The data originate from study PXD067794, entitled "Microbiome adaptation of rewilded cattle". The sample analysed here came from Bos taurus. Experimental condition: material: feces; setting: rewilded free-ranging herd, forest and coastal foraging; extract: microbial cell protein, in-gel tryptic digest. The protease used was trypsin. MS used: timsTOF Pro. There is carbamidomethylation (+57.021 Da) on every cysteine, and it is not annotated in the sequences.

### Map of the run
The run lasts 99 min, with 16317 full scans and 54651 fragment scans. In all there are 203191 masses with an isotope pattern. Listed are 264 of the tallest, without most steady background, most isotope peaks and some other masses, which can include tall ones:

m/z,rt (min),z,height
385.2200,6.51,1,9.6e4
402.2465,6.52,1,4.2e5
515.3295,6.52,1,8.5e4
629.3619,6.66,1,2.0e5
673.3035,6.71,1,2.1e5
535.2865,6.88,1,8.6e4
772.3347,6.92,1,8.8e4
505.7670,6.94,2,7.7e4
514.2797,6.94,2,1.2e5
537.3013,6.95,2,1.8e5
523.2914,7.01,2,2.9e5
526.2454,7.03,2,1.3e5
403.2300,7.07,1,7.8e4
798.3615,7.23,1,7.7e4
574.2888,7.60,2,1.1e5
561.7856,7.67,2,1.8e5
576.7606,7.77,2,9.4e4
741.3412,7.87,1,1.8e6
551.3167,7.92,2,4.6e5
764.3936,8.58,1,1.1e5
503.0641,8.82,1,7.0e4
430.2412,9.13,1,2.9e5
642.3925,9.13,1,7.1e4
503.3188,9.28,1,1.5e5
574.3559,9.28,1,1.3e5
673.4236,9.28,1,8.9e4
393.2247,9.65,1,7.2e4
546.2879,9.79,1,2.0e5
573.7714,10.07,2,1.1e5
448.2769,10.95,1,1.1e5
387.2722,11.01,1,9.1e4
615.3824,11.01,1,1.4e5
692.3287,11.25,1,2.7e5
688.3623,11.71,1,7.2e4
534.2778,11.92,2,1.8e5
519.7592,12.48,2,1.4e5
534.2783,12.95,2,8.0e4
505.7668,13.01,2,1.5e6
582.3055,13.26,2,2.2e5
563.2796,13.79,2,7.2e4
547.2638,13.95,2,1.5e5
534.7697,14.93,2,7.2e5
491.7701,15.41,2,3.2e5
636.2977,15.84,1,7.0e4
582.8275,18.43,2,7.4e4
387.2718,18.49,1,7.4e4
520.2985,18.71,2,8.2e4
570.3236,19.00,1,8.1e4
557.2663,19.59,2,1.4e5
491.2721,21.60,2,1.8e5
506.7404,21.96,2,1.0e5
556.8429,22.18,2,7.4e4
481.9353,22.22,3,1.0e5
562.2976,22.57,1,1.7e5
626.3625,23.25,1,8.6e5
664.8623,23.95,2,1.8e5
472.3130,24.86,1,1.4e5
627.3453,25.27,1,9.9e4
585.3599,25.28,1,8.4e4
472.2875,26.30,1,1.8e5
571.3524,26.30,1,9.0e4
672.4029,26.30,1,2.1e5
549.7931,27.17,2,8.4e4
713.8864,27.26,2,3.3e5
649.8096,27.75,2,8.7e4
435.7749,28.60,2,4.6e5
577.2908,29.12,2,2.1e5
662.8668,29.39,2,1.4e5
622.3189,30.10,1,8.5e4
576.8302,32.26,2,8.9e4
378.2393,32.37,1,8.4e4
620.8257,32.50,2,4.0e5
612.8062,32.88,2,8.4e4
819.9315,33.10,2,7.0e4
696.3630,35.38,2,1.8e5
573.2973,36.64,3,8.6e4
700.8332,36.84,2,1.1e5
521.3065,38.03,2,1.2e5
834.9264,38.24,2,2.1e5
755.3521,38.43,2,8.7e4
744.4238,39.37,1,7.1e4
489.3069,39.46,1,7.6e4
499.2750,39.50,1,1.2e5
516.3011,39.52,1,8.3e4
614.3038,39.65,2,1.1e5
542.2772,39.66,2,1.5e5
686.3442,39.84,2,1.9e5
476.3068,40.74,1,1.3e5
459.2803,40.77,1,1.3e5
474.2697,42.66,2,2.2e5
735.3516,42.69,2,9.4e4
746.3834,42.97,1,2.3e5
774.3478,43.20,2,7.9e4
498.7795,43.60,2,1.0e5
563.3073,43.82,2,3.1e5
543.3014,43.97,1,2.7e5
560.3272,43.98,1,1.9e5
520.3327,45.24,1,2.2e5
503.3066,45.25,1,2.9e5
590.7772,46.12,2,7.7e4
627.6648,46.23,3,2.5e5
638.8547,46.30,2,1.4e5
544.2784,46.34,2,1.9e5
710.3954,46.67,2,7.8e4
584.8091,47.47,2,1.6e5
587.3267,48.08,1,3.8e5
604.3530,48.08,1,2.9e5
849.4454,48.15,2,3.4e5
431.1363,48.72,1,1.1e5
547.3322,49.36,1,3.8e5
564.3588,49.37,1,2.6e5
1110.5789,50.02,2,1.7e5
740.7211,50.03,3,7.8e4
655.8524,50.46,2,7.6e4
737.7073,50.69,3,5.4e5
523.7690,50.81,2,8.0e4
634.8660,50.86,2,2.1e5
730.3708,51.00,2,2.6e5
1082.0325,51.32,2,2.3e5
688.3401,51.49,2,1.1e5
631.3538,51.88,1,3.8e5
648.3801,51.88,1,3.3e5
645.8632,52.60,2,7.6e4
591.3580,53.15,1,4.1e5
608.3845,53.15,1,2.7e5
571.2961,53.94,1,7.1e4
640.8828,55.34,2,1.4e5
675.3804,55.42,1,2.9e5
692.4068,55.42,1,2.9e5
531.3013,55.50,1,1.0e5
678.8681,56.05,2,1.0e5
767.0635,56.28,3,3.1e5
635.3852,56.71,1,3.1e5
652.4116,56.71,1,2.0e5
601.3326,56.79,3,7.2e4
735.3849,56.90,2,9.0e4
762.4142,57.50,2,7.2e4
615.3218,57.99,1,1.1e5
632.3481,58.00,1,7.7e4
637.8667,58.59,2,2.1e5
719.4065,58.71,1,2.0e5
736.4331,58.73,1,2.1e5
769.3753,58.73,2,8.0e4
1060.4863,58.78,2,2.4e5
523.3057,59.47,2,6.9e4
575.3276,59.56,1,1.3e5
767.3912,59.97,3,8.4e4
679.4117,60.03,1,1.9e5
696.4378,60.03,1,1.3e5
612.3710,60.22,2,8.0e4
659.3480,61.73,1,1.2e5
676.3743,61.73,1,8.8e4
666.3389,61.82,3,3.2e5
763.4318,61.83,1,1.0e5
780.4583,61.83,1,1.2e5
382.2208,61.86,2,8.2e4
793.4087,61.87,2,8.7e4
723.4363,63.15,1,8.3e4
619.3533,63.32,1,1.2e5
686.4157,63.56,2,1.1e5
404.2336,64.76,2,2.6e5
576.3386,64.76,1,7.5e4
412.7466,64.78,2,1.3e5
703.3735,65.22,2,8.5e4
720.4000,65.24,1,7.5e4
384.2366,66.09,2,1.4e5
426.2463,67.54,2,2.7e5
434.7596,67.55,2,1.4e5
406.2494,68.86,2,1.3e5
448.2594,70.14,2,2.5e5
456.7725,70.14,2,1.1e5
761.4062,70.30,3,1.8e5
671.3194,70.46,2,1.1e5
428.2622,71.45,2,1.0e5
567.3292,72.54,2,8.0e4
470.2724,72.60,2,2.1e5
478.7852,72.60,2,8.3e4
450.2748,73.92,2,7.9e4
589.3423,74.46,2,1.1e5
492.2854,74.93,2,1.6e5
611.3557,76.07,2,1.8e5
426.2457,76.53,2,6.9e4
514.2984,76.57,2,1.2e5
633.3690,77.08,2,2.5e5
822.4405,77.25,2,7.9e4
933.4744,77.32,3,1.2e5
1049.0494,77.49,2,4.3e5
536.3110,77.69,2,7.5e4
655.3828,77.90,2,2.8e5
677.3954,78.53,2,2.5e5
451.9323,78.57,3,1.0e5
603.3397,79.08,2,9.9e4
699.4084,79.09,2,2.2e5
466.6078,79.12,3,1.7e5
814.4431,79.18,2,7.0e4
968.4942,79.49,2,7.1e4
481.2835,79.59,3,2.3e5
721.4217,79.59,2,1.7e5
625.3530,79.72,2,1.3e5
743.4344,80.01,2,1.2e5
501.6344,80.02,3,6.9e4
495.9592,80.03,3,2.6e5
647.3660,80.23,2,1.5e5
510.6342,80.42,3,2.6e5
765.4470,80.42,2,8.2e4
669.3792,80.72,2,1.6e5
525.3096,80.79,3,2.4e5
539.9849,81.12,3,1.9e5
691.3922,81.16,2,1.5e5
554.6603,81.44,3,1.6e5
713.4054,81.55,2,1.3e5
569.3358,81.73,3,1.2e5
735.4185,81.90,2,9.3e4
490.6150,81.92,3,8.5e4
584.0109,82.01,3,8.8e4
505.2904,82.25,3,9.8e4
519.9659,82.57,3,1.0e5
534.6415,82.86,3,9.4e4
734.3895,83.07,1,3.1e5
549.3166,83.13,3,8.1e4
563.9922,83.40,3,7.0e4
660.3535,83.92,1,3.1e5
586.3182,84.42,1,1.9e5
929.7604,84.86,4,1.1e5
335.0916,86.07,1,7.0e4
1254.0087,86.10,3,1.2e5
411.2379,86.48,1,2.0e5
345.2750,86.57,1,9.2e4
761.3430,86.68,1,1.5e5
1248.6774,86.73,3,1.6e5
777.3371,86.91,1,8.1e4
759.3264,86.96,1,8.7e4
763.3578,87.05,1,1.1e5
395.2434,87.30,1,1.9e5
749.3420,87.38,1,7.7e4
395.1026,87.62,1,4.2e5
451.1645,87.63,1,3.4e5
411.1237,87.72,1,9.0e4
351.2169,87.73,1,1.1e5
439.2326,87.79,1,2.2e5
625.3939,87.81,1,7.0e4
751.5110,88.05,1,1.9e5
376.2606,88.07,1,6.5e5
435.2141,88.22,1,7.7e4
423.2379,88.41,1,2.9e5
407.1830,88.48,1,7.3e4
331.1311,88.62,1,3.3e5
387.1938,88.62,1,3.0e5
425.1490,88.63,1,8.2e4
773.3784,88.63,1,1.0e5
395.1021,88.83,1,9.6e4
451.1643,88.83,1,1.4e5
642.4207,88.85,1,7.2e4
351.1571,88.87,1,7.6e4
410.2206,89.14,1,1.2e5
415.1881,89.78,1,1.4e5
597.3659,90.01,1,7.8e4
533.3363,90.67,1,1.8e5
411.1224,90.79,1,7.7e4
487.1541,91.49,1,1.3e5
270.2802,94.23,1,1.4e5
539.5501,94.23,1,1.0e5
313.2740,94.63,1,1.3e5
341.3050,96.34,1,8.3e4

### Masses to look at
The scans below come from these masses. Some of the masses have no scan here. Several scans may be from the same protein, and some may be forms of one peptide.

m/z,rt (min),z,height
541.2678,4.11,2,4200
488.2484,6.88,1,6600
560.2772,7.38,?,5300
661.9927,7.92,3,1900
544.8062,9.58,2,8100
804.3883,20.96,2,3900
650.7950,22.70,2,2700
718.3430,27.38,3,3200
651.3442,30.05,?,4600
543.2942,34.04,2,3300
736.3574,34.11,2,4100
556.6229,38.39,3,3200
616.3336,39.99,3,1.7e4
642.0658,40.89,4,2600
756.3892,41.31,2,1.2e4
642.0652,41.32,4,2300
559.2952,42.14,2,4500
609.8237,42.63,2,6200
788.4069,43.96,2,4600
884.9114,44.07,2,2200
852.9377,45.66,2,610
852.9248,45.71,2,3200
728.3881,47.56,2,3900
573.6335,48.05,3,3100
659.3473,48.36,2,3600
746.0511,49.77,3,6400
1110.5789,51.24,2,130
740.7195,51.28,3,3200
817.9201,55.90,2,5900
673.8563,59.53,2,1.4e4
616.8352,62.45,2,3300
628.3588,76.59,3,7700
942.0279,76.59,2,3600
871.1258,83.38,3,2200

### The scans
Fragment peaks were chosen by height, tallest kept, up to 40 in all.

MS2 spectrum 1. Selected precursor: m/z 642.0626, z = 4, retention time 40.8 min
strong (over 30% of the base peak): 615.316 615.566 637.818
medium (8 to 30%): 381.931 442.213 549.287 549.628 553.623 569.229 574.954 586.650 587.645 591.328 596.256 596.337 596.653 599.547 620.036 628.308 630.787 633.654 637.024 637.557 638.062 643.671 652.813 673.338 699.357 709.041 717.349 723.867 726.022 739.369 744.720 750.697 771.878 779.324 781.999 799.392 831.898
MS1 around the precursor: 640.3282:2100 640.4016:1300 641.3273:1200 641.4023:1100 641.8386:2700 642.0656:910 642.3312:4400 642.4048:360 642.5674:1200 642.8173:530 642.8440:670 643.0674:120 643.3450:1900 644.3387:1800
Leading candidate: no peptide assigned

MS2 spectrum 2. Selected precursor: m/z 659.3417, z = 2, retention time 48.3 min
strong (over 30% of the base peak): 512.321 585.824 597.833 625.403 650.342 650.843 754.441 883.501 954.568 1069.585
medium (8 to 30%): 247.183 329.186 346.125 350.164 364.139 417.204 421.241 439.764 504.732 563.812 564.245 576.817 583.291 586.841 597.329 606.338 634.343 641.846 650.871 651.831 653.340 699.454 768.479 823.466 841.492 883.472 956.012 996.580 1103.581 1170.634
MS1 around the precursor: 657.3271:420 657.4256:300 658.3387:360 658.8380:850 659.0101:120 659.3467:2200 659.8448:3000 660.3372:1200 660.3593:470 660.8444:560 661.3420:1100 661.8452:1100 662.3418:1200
Leading candidate: IRELLESLDTE [probable, 90%]
Source protein: Short palate, lung and nasal epithelium carcinoma-associated protein 2A (SPLUNC2A, P79124)
Assignments: 346.125 (y3-H2O+), 364.139 (y3+), 421.241 (b7++), 512.321 (b4+), 564.245 (y5+), 576.817 (b10-H2O++), 585.824 (b10++), 625.403 (b5+), 650.342 (precursor-H2O++), 650.843 (precursor-NH3++), 754.441 (b6+), 823.466 (b7-H2O+), 841.492 (b7+), 954.568 (b8+), 1069.585 (b9+), 1170.634 (b10+)

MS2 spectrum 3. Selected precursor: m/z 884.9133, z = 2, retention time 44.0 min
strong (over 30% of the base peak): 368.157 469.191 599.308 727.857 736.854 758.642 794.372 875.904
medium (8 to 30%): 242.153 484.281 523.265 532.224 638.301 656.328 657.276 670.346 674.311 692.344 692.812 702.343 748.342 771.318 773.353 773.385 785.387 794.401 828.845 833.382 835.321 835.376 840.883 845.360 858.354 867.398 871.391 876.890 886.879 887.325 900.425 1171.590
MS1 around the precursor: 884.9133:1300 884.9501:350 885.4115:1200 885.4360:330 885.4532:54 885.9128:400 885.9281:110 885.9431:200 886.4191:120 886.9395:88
Leading candidate: IQLEDWNGRTSTADY [probable, 95%]
Source protein: Fibrinogen gamma-B chain (FGG, P12799)
Assignments: 242.153 (b2+), 469.191 (y4+), 484.281 (b4+), 599.308 (b5+), 657.276 (y6+), 692.344 (b12-H2O++), 727.857 (b13-H2O++), 736.854 (b13++), 785.387 (b6+), 794.372 (b14++), 875.904 (precursor-H2O++)

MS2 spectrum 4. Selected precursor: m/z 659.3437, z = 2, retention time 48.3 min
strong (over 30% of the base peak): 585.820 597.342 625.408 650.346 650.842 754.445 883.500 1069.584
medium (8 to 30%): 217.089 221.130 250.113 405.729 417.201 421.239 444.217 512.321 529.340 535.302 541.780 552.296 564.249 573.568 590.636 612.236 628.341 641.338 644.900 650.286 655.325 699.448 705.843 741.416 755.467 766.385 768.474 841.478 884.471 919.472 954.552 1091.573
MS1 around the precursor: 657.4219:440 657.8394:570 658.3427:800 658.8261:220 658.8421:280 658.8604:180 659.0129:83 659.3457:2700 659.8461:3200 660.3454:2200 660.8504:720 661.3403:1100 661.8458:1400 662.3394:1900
The same precursor as scan 2 and at about the same time. Shared peaks include that scan's b5+, b6+, b7+, b7++, b8+, b9+, b10++ and y5+.
Leading candidate: IRELLESLDTE [secure, 99%]
Source protein: Short palate, lung and nasal epithelium carcinoma-associated protein 2A (SPLUNC2A, P79124)
Assignments: 421.239 (b7++), 512.321 (b4+), 535.302 (b9++), 564.249 (y5+), 585.820 (b10++), 625.408 (b5+), 650.346 (precursor-H2O++), 650.842 (precursor-NH3++), 754.445 (b6+), 841.478 (b7+), 919.472 (y8+), 954.552 (b8+), 1069.584 (b9+)

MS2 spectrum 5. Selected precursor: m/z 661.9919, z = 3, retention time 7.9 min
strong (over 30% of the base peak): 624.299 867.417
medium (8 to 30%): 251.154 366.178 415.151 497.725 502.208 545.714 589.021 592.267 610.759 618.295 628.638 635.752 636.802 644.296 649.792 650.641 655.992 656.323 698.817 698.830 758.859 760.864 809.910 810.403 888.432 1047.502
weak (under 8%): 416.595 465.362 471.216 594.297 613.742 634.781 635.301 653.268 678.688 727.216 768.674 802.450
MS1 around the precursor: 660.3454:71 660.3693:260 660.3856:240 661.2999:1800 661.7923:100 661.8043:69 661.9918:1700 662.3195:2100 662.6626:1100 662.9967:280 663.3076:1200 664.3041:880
Leading candidate: IHDVTGRDCQDVANKGAK [uncertain, 60%]
Source protein: Fibrinogen gamma-B chain (FGG, P12799), if the peptide is right
Assignments: 251.154 (b2+), 366.178 (b3+), 624.299 (y17+++), 655.992 (precursor-H2O+++), 656.323 (precursor-NH3+++), 698.817 (b12++), 802.450 (y8+), 809.910 (y15++), 867.417 (y16++)

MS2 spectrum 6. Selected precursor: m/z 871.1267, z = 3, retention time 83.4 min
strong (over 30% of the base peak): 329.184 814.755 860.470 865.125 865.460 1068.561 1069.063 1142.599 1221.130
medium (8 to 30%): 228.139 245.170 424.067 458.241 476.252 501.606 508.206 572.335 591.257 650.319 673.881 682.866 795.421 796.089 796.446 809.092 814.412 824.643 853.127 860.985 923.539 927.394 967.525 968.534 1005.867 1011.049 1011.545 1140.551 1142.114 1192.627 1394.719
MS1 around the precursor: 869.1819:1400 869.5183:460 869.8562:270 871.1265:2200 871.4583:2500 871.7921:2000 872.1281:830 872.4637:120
Leading candidate: GLGTFDSTIEIIFQNLKTELESR [probable, 90%]
Source protein: Short palate, lung and nasal epithelium carcinoma-associated protein 2A (SPLUNC2A, P79124)
Assignments: 228.139 (b3+), 329.184 (b4+), 458.241 (b5-H2O+), 476.252 (b5+), 682.866 (y11++), 795.421 (y20+++), 860.470 (y14++), 865.125 (precursor-H2O+++), 865.460 (precursor-NH3+++), 967.525 (y16++), 1011.049 (y17++), 1011.545 (y17++ isotope), 1068.561 (y18++), 1069.063 (y18++ isotope), 1142.114 (y19++), 1192.627 (y20++), 1221.130 (y21++), 1394.719 (b13+)

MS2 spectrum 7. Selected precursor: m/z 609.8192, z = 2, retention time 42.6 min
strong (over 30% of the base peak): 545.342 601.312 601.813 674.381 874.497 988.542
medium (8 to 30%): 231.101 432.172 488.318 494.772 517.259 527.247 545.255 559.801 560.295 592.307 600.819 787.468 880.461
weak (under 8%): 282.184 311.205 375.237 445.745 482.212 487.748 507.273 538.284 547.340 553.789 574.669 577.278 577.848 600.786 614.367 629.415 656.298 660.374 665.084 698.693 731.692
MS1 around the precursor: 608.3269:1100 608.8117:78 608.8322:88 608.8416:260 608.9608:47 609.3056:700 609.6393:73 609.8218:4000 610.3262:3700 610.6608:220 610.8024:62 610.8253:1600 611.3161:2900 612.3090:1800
Leading candidate: TENSLEGLISR [secure, 99%]
Source protein: Short palate, lung and nasal epithelium carcinoma-associated protein 2A (SPLUNC2A, P79124)
Assignments: 231.101 (b2+), 375.237 (y3+), 432.172 (b4+), 488.318 (y4+), 494.772 (y9++), 517.259 (a5+), 527.247 (b5-H2O+), 545.255 (b5+), 545.342 (y5+), 600.819 (precursor-H2O++), 601.312 (precursor-NH3++), 601.813 (precursor-NH3++ isotope), 656.298 (b6-H2O+), 674.381 (y6+), 787.468 (y7+), 874.497 (y8+), 988.542 (y9+)

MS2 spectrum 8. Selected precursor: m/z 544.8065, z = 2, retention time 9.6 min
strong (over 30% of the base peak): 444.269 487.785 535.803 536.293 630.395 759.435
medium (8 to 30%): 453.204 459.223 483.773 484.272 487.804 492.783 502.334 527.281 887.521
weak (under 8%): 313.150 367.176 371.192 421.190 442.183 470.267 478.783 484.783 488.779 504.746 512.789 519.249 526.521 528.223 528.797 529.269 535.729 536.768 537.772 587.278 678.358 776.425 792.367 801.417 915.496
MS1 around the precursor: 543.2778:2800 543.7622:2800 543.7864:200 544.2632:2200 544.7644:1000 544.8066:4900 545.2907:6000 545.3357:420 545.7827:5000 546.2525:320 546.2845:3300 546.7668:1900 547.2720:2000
Leading candidate: NSKEQTLLR [secure, 99%]
Source protein: Xaa-Pro aminopeptidase 2 (XPNPEP2, E1B735)
Assignments: 313.150 (b3-NH3+), 444.269 (y7++), 459.223 (b4+), 478.783 (y8-H2O++), 487.785 (y8++), 502.334 (y4+), 535.803 (precursor-H2O++), 536.293 (precursor-NH3++), 587.278 (b5+), 630.395 (y5+), 759.435 (y6+), 801.417 (b7+)

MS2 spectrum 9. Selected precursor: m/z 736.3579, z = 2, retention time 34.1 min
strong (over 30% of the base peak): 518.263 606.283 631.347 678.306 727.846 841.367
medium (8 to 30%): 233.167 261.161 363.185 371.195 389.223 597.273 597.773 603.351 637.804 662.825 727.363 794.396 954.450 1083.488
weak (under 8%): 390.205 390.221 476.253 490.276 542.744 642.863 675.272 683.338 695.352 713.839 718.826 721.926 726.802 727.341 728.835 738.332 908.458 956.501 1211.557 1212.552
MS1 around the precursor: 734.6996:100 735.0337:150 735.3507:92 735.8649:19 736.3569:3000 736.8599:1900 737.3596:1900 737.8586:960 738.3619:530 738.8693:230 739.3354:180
Leading candidate: FLQEIYNSNSQ(+0.98)K [favoured, 80%]; FLQEIYN(+0.98)SNSQK [outside chance, 10%]; FLQEIYNSN(+0.98)SQK [outside chance, 5%]
Source protein: a variant or close relative of Fibrinogen gamma-B chain (FGG, P12799)
Assignments (top candidate): 233.167 (a2+), 261.161 (b2+), 363.185 (y3+), 371.195 (LQE internal), 389.223 (b3+), 518.263 (b4+), 597.273 (y10-H2O++), 597.773 (y10-NH3++), 603.351 (a5+), 606.283 (y10++), 631.347 (b5+), 662.825 (y11++), 678.306 (y6+), 727.341 (precursor-H2O++), 727.846 (precursor-NH3++), 794.396 (b6+), 841.367 (y7+), 908.458 (b7+), 954.450 (y8+), 1083.488 (y9+), 1211.557 (y10+), 1212.552 (y10+ isotope)

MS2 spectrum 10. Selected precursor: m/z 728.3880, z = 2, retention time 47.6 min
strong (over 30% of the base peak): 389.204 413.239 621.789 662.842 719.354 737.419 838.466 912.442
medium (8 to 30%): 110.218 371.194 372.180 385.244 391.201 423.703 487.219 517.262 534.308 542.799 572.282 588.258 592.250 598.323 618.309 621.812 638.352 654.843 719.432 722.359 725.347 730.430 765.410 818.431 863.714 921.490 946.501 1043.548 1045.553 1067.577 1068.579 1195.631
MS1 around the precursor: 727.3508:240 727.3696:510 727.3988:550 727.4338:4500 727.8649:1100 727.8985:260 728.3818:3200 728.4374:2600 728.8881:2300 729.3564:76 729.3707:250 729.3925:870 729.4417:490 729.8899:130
Leading candidate: LIGEPQVTTQQEI [secure, 99%]
Source protein: Short palate, lung and nasal epithelium carcinoma-associated protein 2A (SPLUNC2A, P79124)
Assignments: 371.194 (y3-H2O+), 372.180 (y3-NH3+), 385.244 (a4+), 389.204 (y3+), 413.239 (b4+), 487.219 (TQQE internal), 517.262 (y4+), 618.309 (y5+), 638.352 (b6+), 719.354 (y6+), 737.419 (b7+), 818.431 (y7+), 838.466 (b8+), 1043.548 (y9+), 1067.577 (b10+), 1068.579 (b10+ isotope), 1195.631 (b11+)

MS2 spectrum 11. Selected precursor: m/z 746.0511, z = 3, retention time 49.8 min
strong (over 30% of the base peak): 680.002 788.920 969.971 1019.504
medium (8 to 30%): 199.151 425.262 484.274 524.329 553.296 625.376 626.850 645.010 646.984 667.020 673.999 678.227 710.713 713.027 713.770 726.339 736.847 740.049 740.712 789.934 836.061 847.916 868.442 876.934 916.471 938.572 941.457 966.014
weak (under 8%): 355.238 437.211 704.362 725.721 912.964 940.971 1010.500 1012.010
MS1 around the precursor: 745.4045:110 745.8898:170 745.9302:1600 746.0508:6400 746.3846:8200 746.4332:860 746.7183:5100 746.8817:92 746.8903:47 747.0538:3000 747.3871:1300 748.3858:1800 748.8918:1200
Leading candidate: VVVGECPNNP(+15.99)ESISLTVLHR [outside chance, 20%]; VVVGECP(+15.99)NNPESISLTVLHR [outside chance, 20%]
Source protein: Short palate, lung and nasal epithelium carcinoma-associated protein 2A (SPLUNC2A, P79124), if the peptide is right
Assignments (top candidate): 355.238 (b4+), 425.262 (y3+), 484.274 (b5+), 524.329 (y4+), 625.376 (y5+), 646.984 (y17+++), 680.002 (y18+++), 713.027 (y19+++), 740.049 (precursor-H2O+++), 876.934 (y15++), 938.572 (y8+), 941.457 (y16++), 969.971 (y17++), 1010.500 (y18-H2O++), 1019.504 (y18++)

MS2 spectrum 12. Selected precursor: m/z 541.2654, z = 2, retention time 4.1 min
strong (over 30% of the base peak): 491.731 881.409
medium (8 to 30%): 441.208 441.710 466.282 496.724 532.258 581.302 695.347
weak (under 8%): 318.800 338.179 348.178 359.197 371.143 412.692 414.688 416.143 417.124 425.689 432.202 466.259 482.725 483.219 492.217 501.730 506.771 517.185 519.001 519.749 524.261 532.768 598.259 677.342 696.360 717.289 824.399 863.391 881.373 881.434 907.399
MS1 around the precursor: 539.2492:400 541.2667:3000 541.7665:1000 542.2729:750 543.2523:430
Leading candidate: VTGENDKYR [secure, 99%]
Source protein: Fibrinogen gamma-B chain (FGG, P12799)
Assignments: 338.179 (y2+), 348.178 (y5++), 412.692 (y6++), 432.202 (y7-H2O++), 441.208 (y7++), 466.282 (y3+), 482.725 (y8-H2O++), 483.219 (b5-H2O+), 491.731 (y8++), 532.258 (precursor-H2O++), 581.302 (y4+), 677.342 (y5-H2O+), 695.347 (y5+), 824.399 (y6+), 863.391 (y7-H2O+), 881.409 (y7+), 907.399 (b8+)

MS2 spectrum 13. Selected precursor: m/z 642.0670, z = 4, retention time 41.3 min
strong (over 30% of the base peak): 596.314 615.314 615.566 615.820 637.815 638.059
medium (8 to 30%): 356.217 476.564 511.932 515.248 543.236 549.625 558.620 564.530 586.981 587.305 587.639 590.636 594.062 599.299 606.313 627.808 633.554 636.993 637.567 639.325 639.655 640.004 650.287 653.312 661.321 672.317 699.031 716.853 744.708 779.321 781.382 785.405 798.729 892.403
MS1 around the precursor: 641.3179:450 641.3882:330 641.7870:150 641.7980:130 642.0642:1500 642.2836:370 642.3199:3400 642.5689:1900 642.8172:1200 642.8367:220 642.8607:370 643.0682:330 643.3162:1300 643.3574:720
Leading candidate: GNYHAVYRDDLKQLLETECP(+15.99)K [outside chance, 35%]
Source protein: Protein S100-A8 (S100A8, P28782), if the peptide is right
Assignments: 356.217 (LLE internal), 543.236 (b5+), 558.620 (b14+++), 587.639 (y14+++), 596.314 (b15+++), 599.299 (y19++++), 627.808 (y20++++), 637.567 (precursor-H2O++++), 637.815 (precursor-NH3++++), 639.325 (b16+++), 639.655 (b16+++ isotope), 650.287 (y5+), 716.853 (b12++), 779.321 (y6+), 798.729 (y19+++), 892.403 (y7+)

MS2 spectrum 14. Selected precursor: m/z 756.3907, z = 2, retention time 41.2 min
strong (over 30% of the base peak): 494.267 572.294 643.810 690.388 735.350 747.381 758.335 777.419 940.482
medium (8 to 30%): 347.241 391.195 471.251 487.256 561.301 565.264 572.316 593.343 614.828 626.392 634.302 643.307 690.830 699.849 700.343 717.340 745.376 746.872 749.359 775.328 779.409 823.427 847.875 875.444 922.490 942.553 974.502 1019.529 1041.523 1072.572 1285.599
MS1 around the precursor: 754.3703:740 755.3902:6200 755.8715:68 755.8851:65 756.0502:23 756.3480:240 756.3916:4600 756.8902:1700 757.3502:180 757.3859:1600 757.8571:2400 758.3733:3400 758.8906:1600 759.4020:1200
Leading candidate: LLEDTYSPVM(+15.99)VTK [secure, 99%]
Source protein: Xaa-Pro aminopeptidase 2 (XPNPEP2, E1B735)
Assignments: 471.251 (b4+), 494.267 (y4+), 572.294 (b5+), 593.343 (y5+), 626.392 (y6-CH4SO+), 634.302 (y11-H2O++), 643.307 (y11++), 690.388 (y6+), 690.830 (y12-H2O++), 699.849 (y12++), 717.340 (b6-H2O+), 735.350 (b6+), 747.381 (precursor-H2O++), 777.419 (y7+), 940.482 (y8+), 1041.523 (y9+), 1285.599 (y11+)

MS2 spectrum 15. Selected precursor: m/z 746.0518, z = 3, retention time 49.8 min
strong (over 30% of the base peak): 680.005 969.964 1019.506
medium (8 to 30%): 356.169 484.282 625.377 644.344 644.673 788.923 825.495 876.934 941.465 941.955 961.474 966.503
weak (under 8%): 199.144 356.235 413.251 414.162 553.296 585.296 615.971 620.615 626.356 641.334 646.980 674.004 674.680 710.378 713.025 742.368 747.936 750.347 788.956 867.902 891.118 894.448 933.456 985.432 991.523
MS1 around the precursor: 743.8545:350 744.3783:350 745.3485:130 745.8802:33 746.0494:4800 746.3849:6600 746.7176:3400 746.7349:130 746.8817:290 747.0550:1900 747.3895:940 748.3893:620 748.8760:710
Leading candidate: VVVGECP(+15.99)NNPESISLTVLHR [outside chance, 35%]
Source protein: Short palate, lung and nasal epithelium carcinoma-associated protein 2A (SPLUNC2A, P79124), if the peptide is right
Assignments: 199.144 (b2+), 413.251 (y7++), 484.282 (b5+), 625.377 (y5+), 626.356 (y11++), 646.980 (y17+++), 680.005 (y18+++), 713.025 (y19+++), 825.495 (y7+), 876.934 (y15++), 941.465 (y16++), 961.474 (y17-NH3++), 969.964 (y17++), 985.432 (b9+), 1019.506 (y18++)

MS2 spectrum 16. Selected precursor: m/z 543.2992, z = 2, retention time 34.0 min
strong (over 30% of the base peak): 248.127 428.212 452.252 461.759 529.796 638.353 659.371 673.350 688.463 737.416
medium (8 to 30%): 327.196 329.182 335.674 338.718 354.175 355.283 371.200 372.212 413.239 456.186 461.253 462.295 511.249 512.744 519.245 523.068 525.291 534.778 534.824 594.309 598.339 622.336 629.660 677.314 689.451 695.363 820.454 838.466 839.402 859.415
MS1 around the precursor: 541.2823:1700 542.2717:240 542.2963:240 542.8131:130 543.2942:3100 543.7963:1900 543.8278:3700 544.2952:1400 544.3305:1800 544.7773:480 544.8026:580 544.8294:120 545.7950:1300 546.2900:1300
Relative to scan 10, this peptide measures about 370.18 Da lighter. Shared peaks include that scan's b4+, b6+, b7+ and b8+. Shifted by that mass: scan 10's y5+ to 248.127 (y2+ here).
Leading candidate: LIGEPQVTTQ [probable, 90%]
Source protein: Short palate, lung and nasal epithelium carcinoma-associated protein 2A (SPLUNC2A, P79124)
Assignments: 248.127 (y2+), 329.182 (QVT internal), 413.239 (b4+), 534.778 (precursor-NH3++), 638.353 (b6+), 673.350 (y6+), 737.416 (b7+), 820.454 (b8-H2O+), 838.466 (b8+), 859.415 (y8+)

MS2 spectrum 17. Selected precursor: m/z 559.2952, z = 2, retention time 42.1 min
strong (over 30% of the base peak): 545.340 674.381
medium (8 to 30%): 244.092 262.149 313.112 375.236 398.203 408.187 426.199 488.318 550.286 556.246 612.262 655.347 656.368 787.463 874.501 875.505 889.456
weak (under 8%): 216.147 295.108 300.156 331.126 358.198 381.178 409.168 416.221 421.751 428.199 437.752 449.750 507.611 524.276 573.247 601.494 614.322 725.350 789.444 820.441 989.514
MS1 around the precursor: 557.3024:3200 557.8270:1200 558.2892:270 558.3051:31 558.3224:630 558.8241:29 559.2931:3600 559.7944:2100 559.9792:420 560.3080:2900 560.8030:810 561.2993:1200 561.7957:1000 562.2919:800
Relative to scan 7, this peptide measures about 101.05 Da lighter. The peaks in common include scan 7's y3+, y4+, y5+, y6+, y7+ and y8+. Shifted by that mass: scan 7's b4+ to 331.126 (b3+ here).
Leading candidate: ENSLEGLISR [secure, 99%]
Source protein: Short palate, lung and nasal epithelium carcinoma-associated protein 2A (SPLUNC2A, P79124)
Assignments: 244.092 (b2+), 262.149 (y2+), 300.156 (LEG internal), 313.112 (b3-H2O+), 331.126 (b3+), 375.236 (y3+), 426.199 (b4-H2O+), 437.752 (y8++), 488.318 (y4+), 545.340 (y5+), 550.286 (precursor-H2O++), 573.247 (b5+), 612.262 (b6-H2O+), 656.368 (y6-H2O+), 674.381 (y6+), 725.350 (b7-H2O+), 787.463 (y7+), 874.501 (y8+), 875.505 (y8+ isotope)

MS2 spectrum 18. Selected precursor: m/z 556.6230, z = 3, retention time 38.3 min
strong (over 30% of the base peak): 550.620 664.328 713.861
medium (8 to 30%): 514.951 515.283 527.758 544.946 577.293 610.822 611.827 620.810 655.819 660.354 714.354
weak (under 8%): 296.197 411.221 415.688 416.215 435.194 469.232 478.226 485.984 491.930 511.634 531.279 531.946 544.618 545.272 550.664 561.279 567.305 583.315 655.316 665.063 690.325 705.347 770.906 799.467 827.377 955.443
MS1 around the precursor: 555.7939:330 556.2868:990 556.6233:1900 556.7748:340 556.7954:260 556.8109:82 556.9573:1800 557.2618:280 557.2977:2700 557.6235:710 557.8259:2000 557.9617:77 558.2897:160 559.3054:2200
Leading candidate: QLVSSVVQHELCP(+15.99)R [favoured, 70%]
Source protein: Short palate, lung and nasal epithelium carcinoma-associated protein 2A (SPLUNC2A, P79124), if the peptide is right
Assignments: 411.221 (b4-NH3+), 478.226 (y7++), 515.283 (b5+), 527.758 (y8++), 550.620 (precursor-H2O+++), 561.279 (y4+), 577.293 (y9++), 620.810 (y10++), 655.316 (y11-H2O++), 655.819 (y11-NH3++), 664.328 (y11++), 690.325 (y5+), 705.347 (y12-NH3++), 713.861 (y12++), 827.377 (y6+), 955.443 (y7+)

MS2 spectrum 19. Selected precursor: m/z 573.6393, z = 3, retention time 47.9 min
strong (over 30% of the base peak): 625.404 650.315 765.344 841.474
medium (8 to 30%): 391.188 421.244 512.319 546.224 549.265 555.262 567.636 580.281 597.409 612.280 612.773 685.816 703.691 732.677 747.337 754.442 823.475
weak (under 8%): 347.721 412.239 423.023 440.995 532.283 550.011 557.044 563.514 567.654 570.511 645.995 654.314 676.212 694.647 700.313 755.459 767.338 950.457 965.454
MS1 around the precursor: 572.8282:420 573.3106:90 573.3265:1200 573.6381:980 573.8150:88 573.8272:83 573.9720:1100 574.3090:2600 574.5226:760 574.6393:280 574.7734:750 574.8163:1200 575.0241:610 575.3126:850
Relative to scan 4, this peptide measures about 401.22 Da heavier. Recurring here: that scan's b4+, b5+, b6+, b7+ and b7++. Shifted by that mass: scan 4's y5+ to 965.454 (y8+ here).
Leading candidate: IRELLESLDTECIK [secure, 99%]
Source protein: Short palate, lung and nasal epithelium carcinoma-associated protein 2A (SPLUNC2A, P79124)
Assignments: 412.239 (b7-H2O++), 421.244 (b7++), 512.319 (b4+), 549.265 (y4+), 567.636 (precursor-H2O+++), 597.409 (a5+), 625.404 (b5+), 650.315 (y5+), 747.337 (y6-H2O+), 754.442 (b6+), 765.344 (y6+), 823.475 (b7-H2O+), 841.474 (b7+), 965.454 (y8+)

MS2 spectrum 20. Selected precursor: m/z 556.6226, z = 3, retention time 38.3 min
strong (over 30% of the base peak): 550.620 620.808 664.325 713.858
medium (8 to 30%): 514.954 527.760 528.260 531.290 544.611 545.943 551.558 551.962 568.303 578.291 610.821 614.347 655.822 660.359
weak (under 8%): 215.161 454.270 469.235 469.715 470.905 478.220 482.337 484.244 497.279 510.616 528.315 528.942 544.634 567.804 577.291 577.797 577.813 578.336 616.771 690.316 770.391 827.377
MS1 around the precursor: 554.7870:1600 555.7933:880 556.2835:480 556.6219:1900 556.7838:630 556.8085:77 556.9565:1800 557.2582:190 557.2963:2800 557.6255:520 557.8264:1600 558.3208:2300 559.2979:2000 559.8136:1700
Leading candidate: QLVSSVVQHELCP(+15.99)R [uncertain, 60%]; QLVSSVVQH(+15.99)ELCPR [outside chance, 5%]
Source protein: Short palate, lung and nasal epithelium carcinoma-associated protein 2A (SPLUNC2A, P79124), if the peptide is right
Assignments (top candidate): 469.715 (y7-NH3++), 478.220 (y7++), 497.279 (b5-H2O+), 527.760 (y8++), 528.260 (y8++ isotope), 550.620 (precursor-H2O+++), 577.291 (y9++), 577.797 (y9++ isotope), 610.821 (b11++), 614.347 (b6+), 620.808 (y10++), 655.822 (y11-NH3++), 664.325 (y11++), 690.316 (y5+), 713.858 (y12++), 770.391 (y13++), 827.377 (y6+)

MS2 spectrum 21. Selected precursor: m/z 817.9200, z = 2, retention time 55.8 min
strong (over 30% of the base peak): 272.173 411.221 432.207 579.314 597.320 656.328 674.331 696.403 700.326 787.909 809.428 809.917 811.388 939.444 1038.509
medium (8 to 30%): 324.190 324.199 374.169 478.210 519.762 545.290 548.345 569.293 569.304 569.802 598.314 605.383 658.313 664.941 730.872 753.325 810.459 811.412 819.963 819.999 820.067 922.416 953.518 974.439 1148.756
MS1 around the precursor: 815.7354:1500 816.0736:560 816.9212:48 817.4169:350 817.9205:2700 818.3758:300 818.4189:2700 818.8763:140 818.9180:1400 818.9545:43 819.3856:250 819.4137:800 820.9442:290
Leading candidate: (-17.03)-QLVSSVVQHELCPR [secure, 99%]
Source protein: Short palate, lung and nasal epithelium carcinoma-associated protein 2A (SPLUNC2A, P79124)
Assignments: 272.173 (y2+), 324.190 (b3+), 411.221 (b4+), 432.207 (y3+), 519.762 (y8++), 545.290 (y4+), 569.293 (y9++), 579.314 (b6-H2O+), 597.320 (b6+), 656.328 (y11++), 674.331 (y5+), 696.403 (b7+), 730.872 (b13++), 811.388 (y6+), 922.416 (y7-NH3+), 939.444 (y7+), 1038.509 (y8+)

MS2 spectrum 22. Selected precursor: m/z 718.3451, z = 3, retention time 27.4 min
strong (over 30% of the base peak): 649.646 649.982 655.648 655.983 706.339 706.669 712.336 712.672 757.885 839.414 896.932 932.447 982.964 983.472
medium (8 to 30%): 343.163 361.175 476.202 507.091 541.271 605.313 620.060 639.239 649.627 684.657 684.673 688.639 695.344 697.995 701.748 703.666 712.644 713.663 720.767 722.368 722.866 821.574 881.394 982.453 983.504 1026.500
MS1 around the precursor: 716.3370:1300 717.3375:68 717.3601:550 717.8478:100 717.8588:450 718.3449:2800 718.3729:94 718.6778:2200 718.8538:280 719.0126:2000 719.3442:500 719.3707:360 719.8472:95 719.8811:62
Leading candidate: TSTADYASFKVTGENDKYR [secure, 99%]
Source protein: Fibrinogen gamma-B chain (FGG, P12799)
Assignments: 343.163 (b4-H2O+), 361.175 (b4+), 476.202 (b5+), 541.271 (y9++), 605.313 (y10++), 655.648 (y17+++), 655.983 (y17+++ isotope), 684.657 (y18+++), 695.344 (y5+), 712.336 (precursor-H2O+++), 712.672 (precursor-NH3+++), 722.368 (y12++), 722.866 (y12++ isotope), 757.885 (y13++), 839.414 (y14++), 881.394 (y7+), 896.932 (y15++), 932.447 (y16++), 982.453 (y8+), 982.964 (y17++), 983.472 (y17++ isotope), 1026.500 (y18++)

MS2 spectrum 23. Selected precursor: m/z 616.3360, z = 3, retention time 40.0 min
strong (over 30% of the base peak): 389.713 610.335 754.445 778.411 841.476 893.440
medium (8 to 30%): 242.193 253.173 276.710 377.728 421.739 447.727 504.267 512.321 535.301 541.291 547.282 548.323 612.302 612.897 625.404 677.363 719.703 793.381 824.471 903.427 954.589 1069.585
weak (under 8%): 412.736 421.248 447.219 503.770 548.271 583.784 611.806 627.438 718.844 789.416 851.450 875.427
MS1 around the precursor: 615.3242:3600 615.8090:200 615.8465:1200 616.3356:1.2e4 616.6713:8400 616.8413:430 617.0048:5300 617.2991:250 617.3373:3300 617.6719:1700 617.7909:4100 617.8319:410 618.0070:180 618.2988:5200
Relative to scan 19, this peptide measures about 128.09 Da heavier. Shared peaks include that scan's b4+, b5+, b6+, b7+ and b7++. Shifted by that mass: that scan's y4+ to 677.363 (y5+ here), y5+ to 778.411 (y6+ here), y6+ to 893.440 (y7+ here).
Leading candidate: IRELLESLDTECIKK [secure, 99%]
Source protein: Short palate, lung and nasal epithelium carcinoma-associated protein 2A (SPLUNC2A, P79124)
Assignments: 242.193 (a2+), 377.728 (b6++), 389.713 (y6++), 412.736 (b7-NH3++), 421.248 (b7++), 447.219 (y7++), 503.770 (y8++), 512.321 (b4+), 535.301 (b9++), 547.282 (y9++), 548.323 (y4+), 610.335 (precursor-H2O+++), 611.806 (y10++), 625.404 (b5+), 677.363 (y5+), 754.445 (b6+), 778.411 (y6+), 789.416 (y13++), 841.476 (b7+), 875.427 (y7-H2O+), 893.440 (y7+), 1069.585 (b9+)

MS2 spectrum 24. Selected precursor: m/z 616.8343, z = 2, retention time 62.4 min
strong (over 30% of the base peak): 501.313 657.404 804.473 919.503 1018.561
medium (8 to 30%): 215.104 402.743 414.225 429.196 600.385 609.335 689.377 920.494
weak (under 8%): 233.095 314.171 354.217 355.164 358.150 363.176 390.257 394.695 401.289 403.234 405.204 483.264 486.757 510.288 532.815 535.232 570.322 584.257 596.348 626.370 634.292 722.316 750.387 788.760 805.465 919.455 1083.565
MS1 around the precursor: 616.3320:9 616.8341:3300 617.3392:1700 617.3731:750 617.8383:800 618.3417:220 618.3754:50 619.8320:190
Leading candidate: DVVDFGVNLVR [secure, 99%]
Source protein: Short palate, lung and nasal epithelium carcinoma-associated protein 2A (SPLUNC2A, P79124)
Assignments: 215.104 (b2+), 314.171 (b3+), 402.743 (y7++), 429.196 (b4+), 501.313 (y4+), 600.385 (y5+), 657.404 (y6+), 804.473 (y7+), 919.503 (y8+), 1018.561 (y9+)

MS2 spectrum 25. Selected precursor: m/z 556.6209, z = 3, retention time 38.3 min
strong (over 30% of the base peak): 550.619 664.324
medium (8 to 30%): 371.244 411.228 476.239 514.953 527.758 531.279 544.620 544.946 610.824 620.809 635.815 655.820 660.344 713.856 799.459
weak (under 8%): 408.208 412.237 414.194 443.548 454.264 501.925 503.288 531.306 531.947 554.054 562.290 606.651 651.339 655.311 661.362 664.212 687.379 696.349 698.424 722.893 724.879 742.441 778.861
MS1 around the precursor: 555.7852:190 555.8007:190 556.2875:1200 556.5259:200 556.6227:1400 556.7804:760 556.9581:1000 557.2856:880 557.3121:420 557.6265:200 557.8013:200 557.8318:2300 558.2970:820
Leading candidate: QLVSSVVQH(+15.99)ELCPR [outside chance, 25%]; QLVSSVVQHELCP(+15.99)R [outside chance, 15%]
Source protein: Short palate, lung and nasal epithelium carcinoma-associated protein 2A (SPLUNC2A, P79124), if the peptide is right
Assignments (top candidate): 411.228 (b4-NH3+), 414.194 (y6++), 476.239 (y12+++), 527.758 (y8++), 550.619 (precursor-H2O+++), 562.290 (b10++), 620.809 (y10++), 664.324 (y11++), 713.856 (y12++)

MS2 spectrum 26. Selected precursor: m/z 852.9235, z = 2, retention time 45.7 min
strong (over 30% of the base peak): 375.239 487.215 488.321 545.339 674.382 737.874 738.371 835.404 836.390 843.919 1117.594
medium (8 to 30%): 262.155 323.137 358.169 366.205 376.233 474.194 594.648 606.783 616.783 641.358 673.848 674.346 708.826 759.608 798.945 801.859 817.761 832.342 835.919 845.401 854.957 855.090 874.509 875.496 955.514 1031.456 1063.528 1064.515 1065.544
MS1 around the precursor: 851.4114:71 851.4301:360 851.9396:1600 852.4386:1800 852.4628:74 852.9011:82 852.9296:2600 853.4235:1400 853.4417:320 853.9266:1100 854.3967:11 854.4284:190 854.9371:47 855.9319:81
Compared with scan 7, this peptide measures about 486.21 Da heavier. Recurring here: that scan's y3+, y4+, y5+, y6+ and y8+. Shifted by that mass, divided by the ion's charge: that scan's b5+ to 1031.456 (b9+ here), y9++ to 737.874 (y13++ here).
Leading candidate: ETQQTENSLEGLISR [secure, 99%]
Source protein: Short palate, lung and nasal epithelium carcinoma-associated protein 2A (SPLUNC2A, P79124)
Assignments: 262.155 (y2+), 375.239 (y3+), 487.215 (b4+), 488.321 (y4+), 545.339 (y5+), 673.848 (y12++), 674.346 (y12++ isotope), 674.382 (y6+), 737.874 (y13++), 738.371 (y13++ isotope), 843.919 (precursor-H2O++), 874.509 (y8+), 1031.456 (b9+), 1117.594 (y10+)

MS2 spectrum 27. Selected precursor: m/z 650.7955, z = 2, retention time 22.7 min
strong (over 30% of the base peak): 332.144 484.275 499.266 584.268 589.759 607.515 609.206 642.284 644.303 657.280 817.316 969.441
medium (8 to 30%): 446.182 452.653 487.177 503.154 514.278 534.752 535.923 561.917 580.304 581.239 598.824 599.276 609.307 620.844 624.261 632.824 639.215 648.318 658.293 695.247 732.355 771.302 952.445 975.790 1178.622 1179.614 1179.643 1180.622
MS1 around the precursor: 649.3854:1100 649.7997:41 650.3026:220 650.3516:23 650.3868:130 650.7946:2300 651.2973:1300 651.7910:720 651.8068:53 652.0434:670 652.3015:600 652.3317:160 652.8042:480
Leading candidate: VVVGECPNNPES [favoured, 75%]
Source protein: Short palate, lung and nasal epithelium carcinoma-associated protein 2A (SPLUNC2A, P79124), if the peptide is right
Assignments: 332.144 (y3+), 446.182 (y4+), 484.275 (b5+), 642.284 (precursor-NH3++), 644.303 (b6+), 657.280 (y6+), 817.316 (y7+), 969.441 (b9+)

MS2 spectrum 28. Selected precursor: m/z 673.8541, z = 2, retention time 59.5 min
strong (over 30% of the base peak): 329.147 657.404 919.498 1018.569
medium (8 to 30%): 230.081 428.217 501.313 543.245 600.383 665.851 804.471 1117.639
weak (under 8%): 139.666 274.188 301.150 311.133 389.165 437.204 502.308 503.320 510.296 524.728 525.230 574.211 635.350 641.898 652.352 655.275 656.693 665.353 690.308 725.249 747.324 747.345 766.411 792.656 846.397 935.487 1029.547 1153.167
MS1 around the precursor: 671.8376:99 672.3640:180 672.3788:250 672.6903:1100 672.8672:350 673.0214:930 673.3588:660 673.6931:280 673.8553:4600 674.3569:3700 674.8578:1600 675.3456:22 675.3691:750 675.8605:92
Compared with scan 24, this peptide measures about 114.04 Da heavier. Shared peaks include that scan's y4+, y5+, y6+, y7+, y8+ and y9+. Shifted by that mass: scan 24's b2+ to 329.147 (b3+ here), b3+ to 428.217 (b4+ here), b4+ to 543.245 (b5+ here).
Leading candidate: NDVVDFGVNLVR [secure, 99%]
Source protein: Short palate, lung and nasal epithelium carcinoma-associated protein 2A (SPLUNC2A, P79124)
Assignments: 230.081 (b2+), 274.188 (y2+), 301.150 (a3+), 311.133 (b3-H2O+), 329.147 (b3+), 428.217 (b4+), 501.313 (y4+), 525.230 (b5-H2O+), 543.245 (b5+), 600.383 (y5+), 657.404 (y6+), 665.353 (precursor-NH3++), 690.308 (b6+), 747.324 (b7+), 804.471 (y7+), 846.397 (b8+), 919.498 (y8+), 1018.569 (y9+), 1117.639 (y10+)

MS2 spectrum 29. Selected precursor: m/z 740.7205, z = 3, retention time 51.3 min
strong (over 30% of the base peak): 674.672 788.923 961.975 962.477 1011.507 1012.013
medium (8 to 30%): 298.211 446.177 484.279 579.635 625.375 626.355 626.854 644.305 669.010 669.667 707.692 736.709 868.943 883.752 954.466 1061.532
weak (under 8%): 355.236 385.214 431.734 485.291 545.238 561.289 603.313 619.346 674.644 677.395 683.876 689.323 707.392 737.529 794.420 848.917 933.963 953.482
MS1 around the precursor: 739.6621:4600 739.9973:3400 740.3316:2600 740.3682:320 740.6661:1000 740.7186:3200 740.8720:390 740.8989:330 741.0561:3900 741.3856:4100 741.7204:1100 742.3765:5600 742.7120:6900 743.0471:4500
Leading candidate: VVVGECPNNPESISLTVLHR [probable, 90%]
Source protein: Short palate, lung and nasal epithelium carcinoma-associated protein 2A (SPLUNC2A, P79124)
Assignments: 298.211 (b3+), 355.236 (b4+), 484.279 (b5+), 625.375 (y5+), 626.355 (y11++), 626.854 (y11++ isotope), 644.305 (b6+), 674.672 (y18+++), 707.692 (y19+++), 788.923 (y14++), 868.943 (y15++), 961.975 (y17++), 962.477 (y17++ isotope), 1011.507 (y18++), 1012.013 (y18++ isotope)

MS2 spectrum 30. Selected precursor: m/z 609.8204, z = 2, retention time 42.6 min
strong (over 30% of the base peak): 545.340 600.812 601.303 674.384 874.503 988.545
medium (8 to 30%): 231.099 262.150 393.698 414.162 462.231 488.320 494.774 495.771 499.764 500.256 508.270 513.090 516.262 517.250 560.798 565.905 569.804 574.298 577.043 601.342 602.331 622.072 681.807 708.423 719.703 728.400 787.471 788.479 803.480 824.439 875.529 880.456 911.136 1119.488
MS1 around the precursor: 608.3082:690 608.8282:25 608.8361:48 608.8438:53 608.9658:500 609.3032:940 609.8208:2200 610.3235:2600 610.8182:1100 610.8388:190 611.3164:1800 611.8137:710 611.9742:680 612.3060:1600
Same precursor as scan 7 and at about the same time. The peaks in common include that scan's b2+, y4+, y5+, y6+, y7+, y8+, y9+ and y9++.
Leading candidate: TENSLEGLISR [secure, 99%]
Source protein: Short palate, lung and nasal epithelium carcinoma-associated protein 2A (SPLUNC2A, P79124)
Assignments: 231.099 (b2+), 262.150 (y2+), 414.162 (b4-H2O+), 488.320 (y4+), 494.774 (y9++), 545.340 (y5+), 600.812 (precursor-H2O++), 601.303 (precursor-NH3++), 674.384 (y6+), 787.471 (y7+), 874.503 (y8+), 988.545 (y9+)

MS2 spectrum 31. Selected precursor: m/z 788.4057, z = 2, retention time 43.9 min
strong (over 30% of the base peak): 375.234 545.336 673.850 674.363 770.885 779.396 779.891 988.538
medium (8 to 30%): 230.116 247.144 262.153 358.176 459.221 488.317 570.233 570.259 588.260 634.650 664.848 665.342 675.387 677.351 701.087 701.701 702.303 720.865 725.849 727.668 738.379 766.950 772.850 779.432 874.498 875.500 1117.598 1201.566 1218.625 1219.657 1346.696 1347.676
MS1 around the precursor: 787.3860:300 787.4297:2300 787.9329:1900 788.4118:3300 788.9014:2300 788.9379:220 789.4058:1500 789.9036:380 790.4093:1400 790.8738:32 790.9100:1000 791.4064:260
Relative to scan 26, this peptide measures about 129.04 Da lighter. Shared peaks include that scan's y2+, y3+, y4+, y5+, y8+, y10+ and y12++. Shifted by that mass: scan 26's b4+ to 358.176 (b3+ here).
Leading candidate: TQQTENSLEGLISR [secure, 99%]
Source protein: Short palate, lung and nasal epithelium carcinoma-associated protein 2A (SPLUNC2A, P79124)
Assignments: 230.116 (b2+), 262.153 (y2+), 358.176 (b3+), 375.234 (y3+), 459.221 (b4+), 488.317 (y4+), 545.336 (y5+), 570.259 (b5-H2O+), 588.260 (b5+), 664.848 (y12-H2O++), 665.342 (y12-NH3++), 673.850 (y12++), 702.303 (b6+), 779.396 (precursor-H2O++), 779.891 (precursor-NH3++), 874.498 (y8+), 988.538 (y9+), 1117.598 (y10+), 1201.566 (b11+), 1218.625 (y11+), 1346.696 (y12+)

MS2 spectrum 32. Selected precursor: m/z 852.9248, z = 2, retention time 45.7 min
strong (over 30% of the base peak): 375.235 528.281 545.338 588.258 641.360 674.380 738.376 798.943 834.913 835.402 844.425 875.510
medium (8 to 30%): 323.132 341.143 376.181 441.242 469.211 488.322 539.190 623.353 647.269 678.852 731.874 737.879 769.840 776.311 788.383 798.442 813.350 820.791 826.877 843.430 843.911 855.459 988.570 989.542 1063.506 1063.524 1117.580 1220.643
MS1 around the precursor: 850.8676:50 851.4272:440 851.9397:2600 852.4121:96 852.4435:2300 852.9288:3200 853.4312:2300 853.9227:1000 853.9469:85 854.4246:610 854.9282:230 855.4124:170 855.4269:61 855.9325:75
The same precursor as scan 26 and at about the same time. Shared peaks include that scan's y3+, y4+, y5+, y6+, y10+ and y13++.
Leading candidate: ETQQTENSLEGLISR [favoured, 80%]
Source protein: Short palate, lung and nasal epithelium carcinoma-associated protein 2A (SPLUNC2A, P79124), if the peptide is right
Assignments: 341.143 (b3-H2O+), 375.235 (y3+), 469.211 (b4-H2O+), 488.322 (y4+), 545.338 (y5+), 588.258 (b5+), 674.380 (y6+), 737.879 (y13++), 843.911 (precursor-H2O++), 1117.580 (y10+)

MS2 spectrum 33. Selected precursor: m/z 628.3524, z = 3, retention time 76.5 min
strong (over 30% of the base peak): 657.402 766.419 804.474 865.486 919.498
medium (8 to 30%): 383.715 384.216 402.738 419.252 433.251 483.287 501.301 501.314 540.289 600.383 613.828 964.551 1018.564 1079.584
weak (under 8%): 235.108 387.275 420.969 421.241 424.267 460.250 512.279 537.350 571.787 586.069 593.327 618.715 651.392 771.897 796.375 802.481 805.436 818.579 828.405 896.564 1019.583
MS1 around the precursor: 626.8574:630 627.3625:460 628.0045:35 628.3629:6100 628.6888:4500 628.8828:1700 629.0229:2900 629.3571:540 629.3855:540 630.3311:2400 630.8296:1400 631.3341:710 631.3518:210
Compared with scan 28, this peptide measures about 536.34 Da heavier. The peaks in common include scan 28's y4+, y5+, y6+, y7+, y8+ and y9+. Shifted by that mass: that scan's b2+ to 766.419 (b7+ here), b3+ to 865.486 (b8+ here), b4+ to 964.551 (b9+ here), b5+ to 1079.584 (b10+ here).
Leading candidate: RPGLLNDVVDFGVNLVR [secure, 99%]
Source protein: Short palate, lung and nasal epithelium carcinoma-associated protein 2A (SPLUNC2A, P79124)
Assignments: 383.715 (b7++), 387.275 (y3+), 402.738 (y7++), 424.267 (b4+), 433.251 (b8++), 460.250 (y8++), 501.314 (y4+), 537.350 (b5+), 540.289 (b10++), 600.383 (y5+), 613.828 (b11++), 651.392 (b6+), 657.402 (y6+), 766.419 (b7+), 804.474 (y7+), 805.436 (b15++), 865.486 (b8+), 919.498 (y8+), 964.551 (b9+), 1018.564 (y9+), 1079.584 (b10+)

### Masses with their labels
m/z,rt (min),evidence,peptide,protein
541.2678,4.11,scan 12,VTGENDKYR,FGG
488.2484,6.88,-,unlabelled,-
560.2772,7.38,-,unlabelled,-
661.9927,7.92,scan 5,IHDVTGRDCQDVANKGAK (uncertain),"FGG, if the peptide is right"
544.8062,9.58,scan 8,NSKEQTLLR,XPNPEP2
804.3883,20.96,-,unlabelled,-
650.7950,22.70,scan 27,VVVGECPNNPES (uncertain),"SPLUNC2A, if the peptide is right"
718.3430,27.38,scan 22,TSTADYASFKVTGENDKYR,FGG
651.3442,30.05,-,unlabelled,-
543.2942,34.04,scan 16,LIGEPQVTTQ,SPLUNC2A
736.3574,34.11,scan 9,FLQEIYNSNSQ(+0.98)K (site uncertain),a variant or close relative of FGG
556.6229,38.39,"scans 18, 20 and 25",QLVSSVVQHELCP(+15.99)R (uncertain),"SPLUNC2A, if the peptide is right"
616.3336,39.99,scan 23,IRELLESLDTECIKK,SPLUNC2A
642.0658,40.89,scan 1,unlabelled,-
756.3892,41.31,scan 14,LLEDTYSPVM(+15.99)VTK,XPNPEP2
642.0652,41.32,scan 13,GNYHAVYRDDLKQLLETECP(+15.99)K (only a guess),"S100A8, if the peptide is right"
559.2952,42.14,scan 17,ENSLEGLISR,SPLUNC2A
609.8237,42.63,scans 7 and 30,TENSLEGLISR,SPLUNC2A
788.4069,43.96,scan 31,TQQTENSLEGLISR,SPLUNC2A
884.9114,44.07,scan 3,IQLEDWNGRTSTADY,FGG
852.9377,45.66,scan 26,ETQQTENSLEGLISR,SPLUNC2A
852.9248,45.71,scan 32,ETQQTENSLEGLISR (uncertain),"SPLUNC2A, if the peptide is right"
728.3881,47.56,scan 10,LIGEPQVTTQQEI,SPLUNC2A
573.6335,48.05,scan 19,IRELLESLDTECIK,SPLUNC2A
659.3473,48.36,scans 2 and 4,IRELLESLDTE,SPLUNC2A
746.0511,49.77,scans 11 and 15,VVVGECP(+15.99)NNPESISLTVLHR (only a guess),"SPLUNC2A, if the peptide is right"
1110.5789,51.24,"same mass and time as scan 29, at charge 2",VVVGECPNNPESISLTVLHR,SPLUNC2A
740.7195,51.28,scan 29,VVVGECPNNPESISLTVLHR,SPLUNC2A
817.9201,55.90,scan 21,(-17.03)-QLVSSVVQHELCPR,SPLUNC2A
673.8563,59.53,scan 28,NDVVDFGVNLVR,SPLUNC2A
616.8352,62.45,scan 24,DVVDFGVNLVR,SPLUNC2A
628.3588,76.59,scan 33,RPGLLNDVVDFGVNLVR,SPLUNC2A
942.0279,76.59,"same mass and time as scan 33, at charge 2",RPGLLNDVVDFGVNLVR,SPLUNC2A
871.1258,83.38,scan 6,GLGTFDSTIEIIFQNLKTELESR,SPLUNC2A

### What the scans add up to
- Scans 2, 4, 6, 7, 10, 16, 17, 19, 21, 23, 24, 26, 28, 29, 30, 31 and 33: 15 peptides of Short palate, lung and nasal epithelium carcinoma-associated protein 2A (SPLUNC2A, P79124). These scans cover residues 40-62, 70-84 and 161-239 of its 239 residues. Scans 11, 15, 18, 20, 25, 27 and 32 may belong here too.
- Scans 3, 9, 12 and 22: 4 peptides of Fibrinogen gamma-B chain (FGG, P12799) or of its close relatives. Scan 5 may belong here too.
- Scans 8 and 14: 2 peptides of Xaa-Pro aminopeptidase 2 (XPNPEP2, E1B735). These scans cover residues 341-353 and 357-365 of its 673 residues.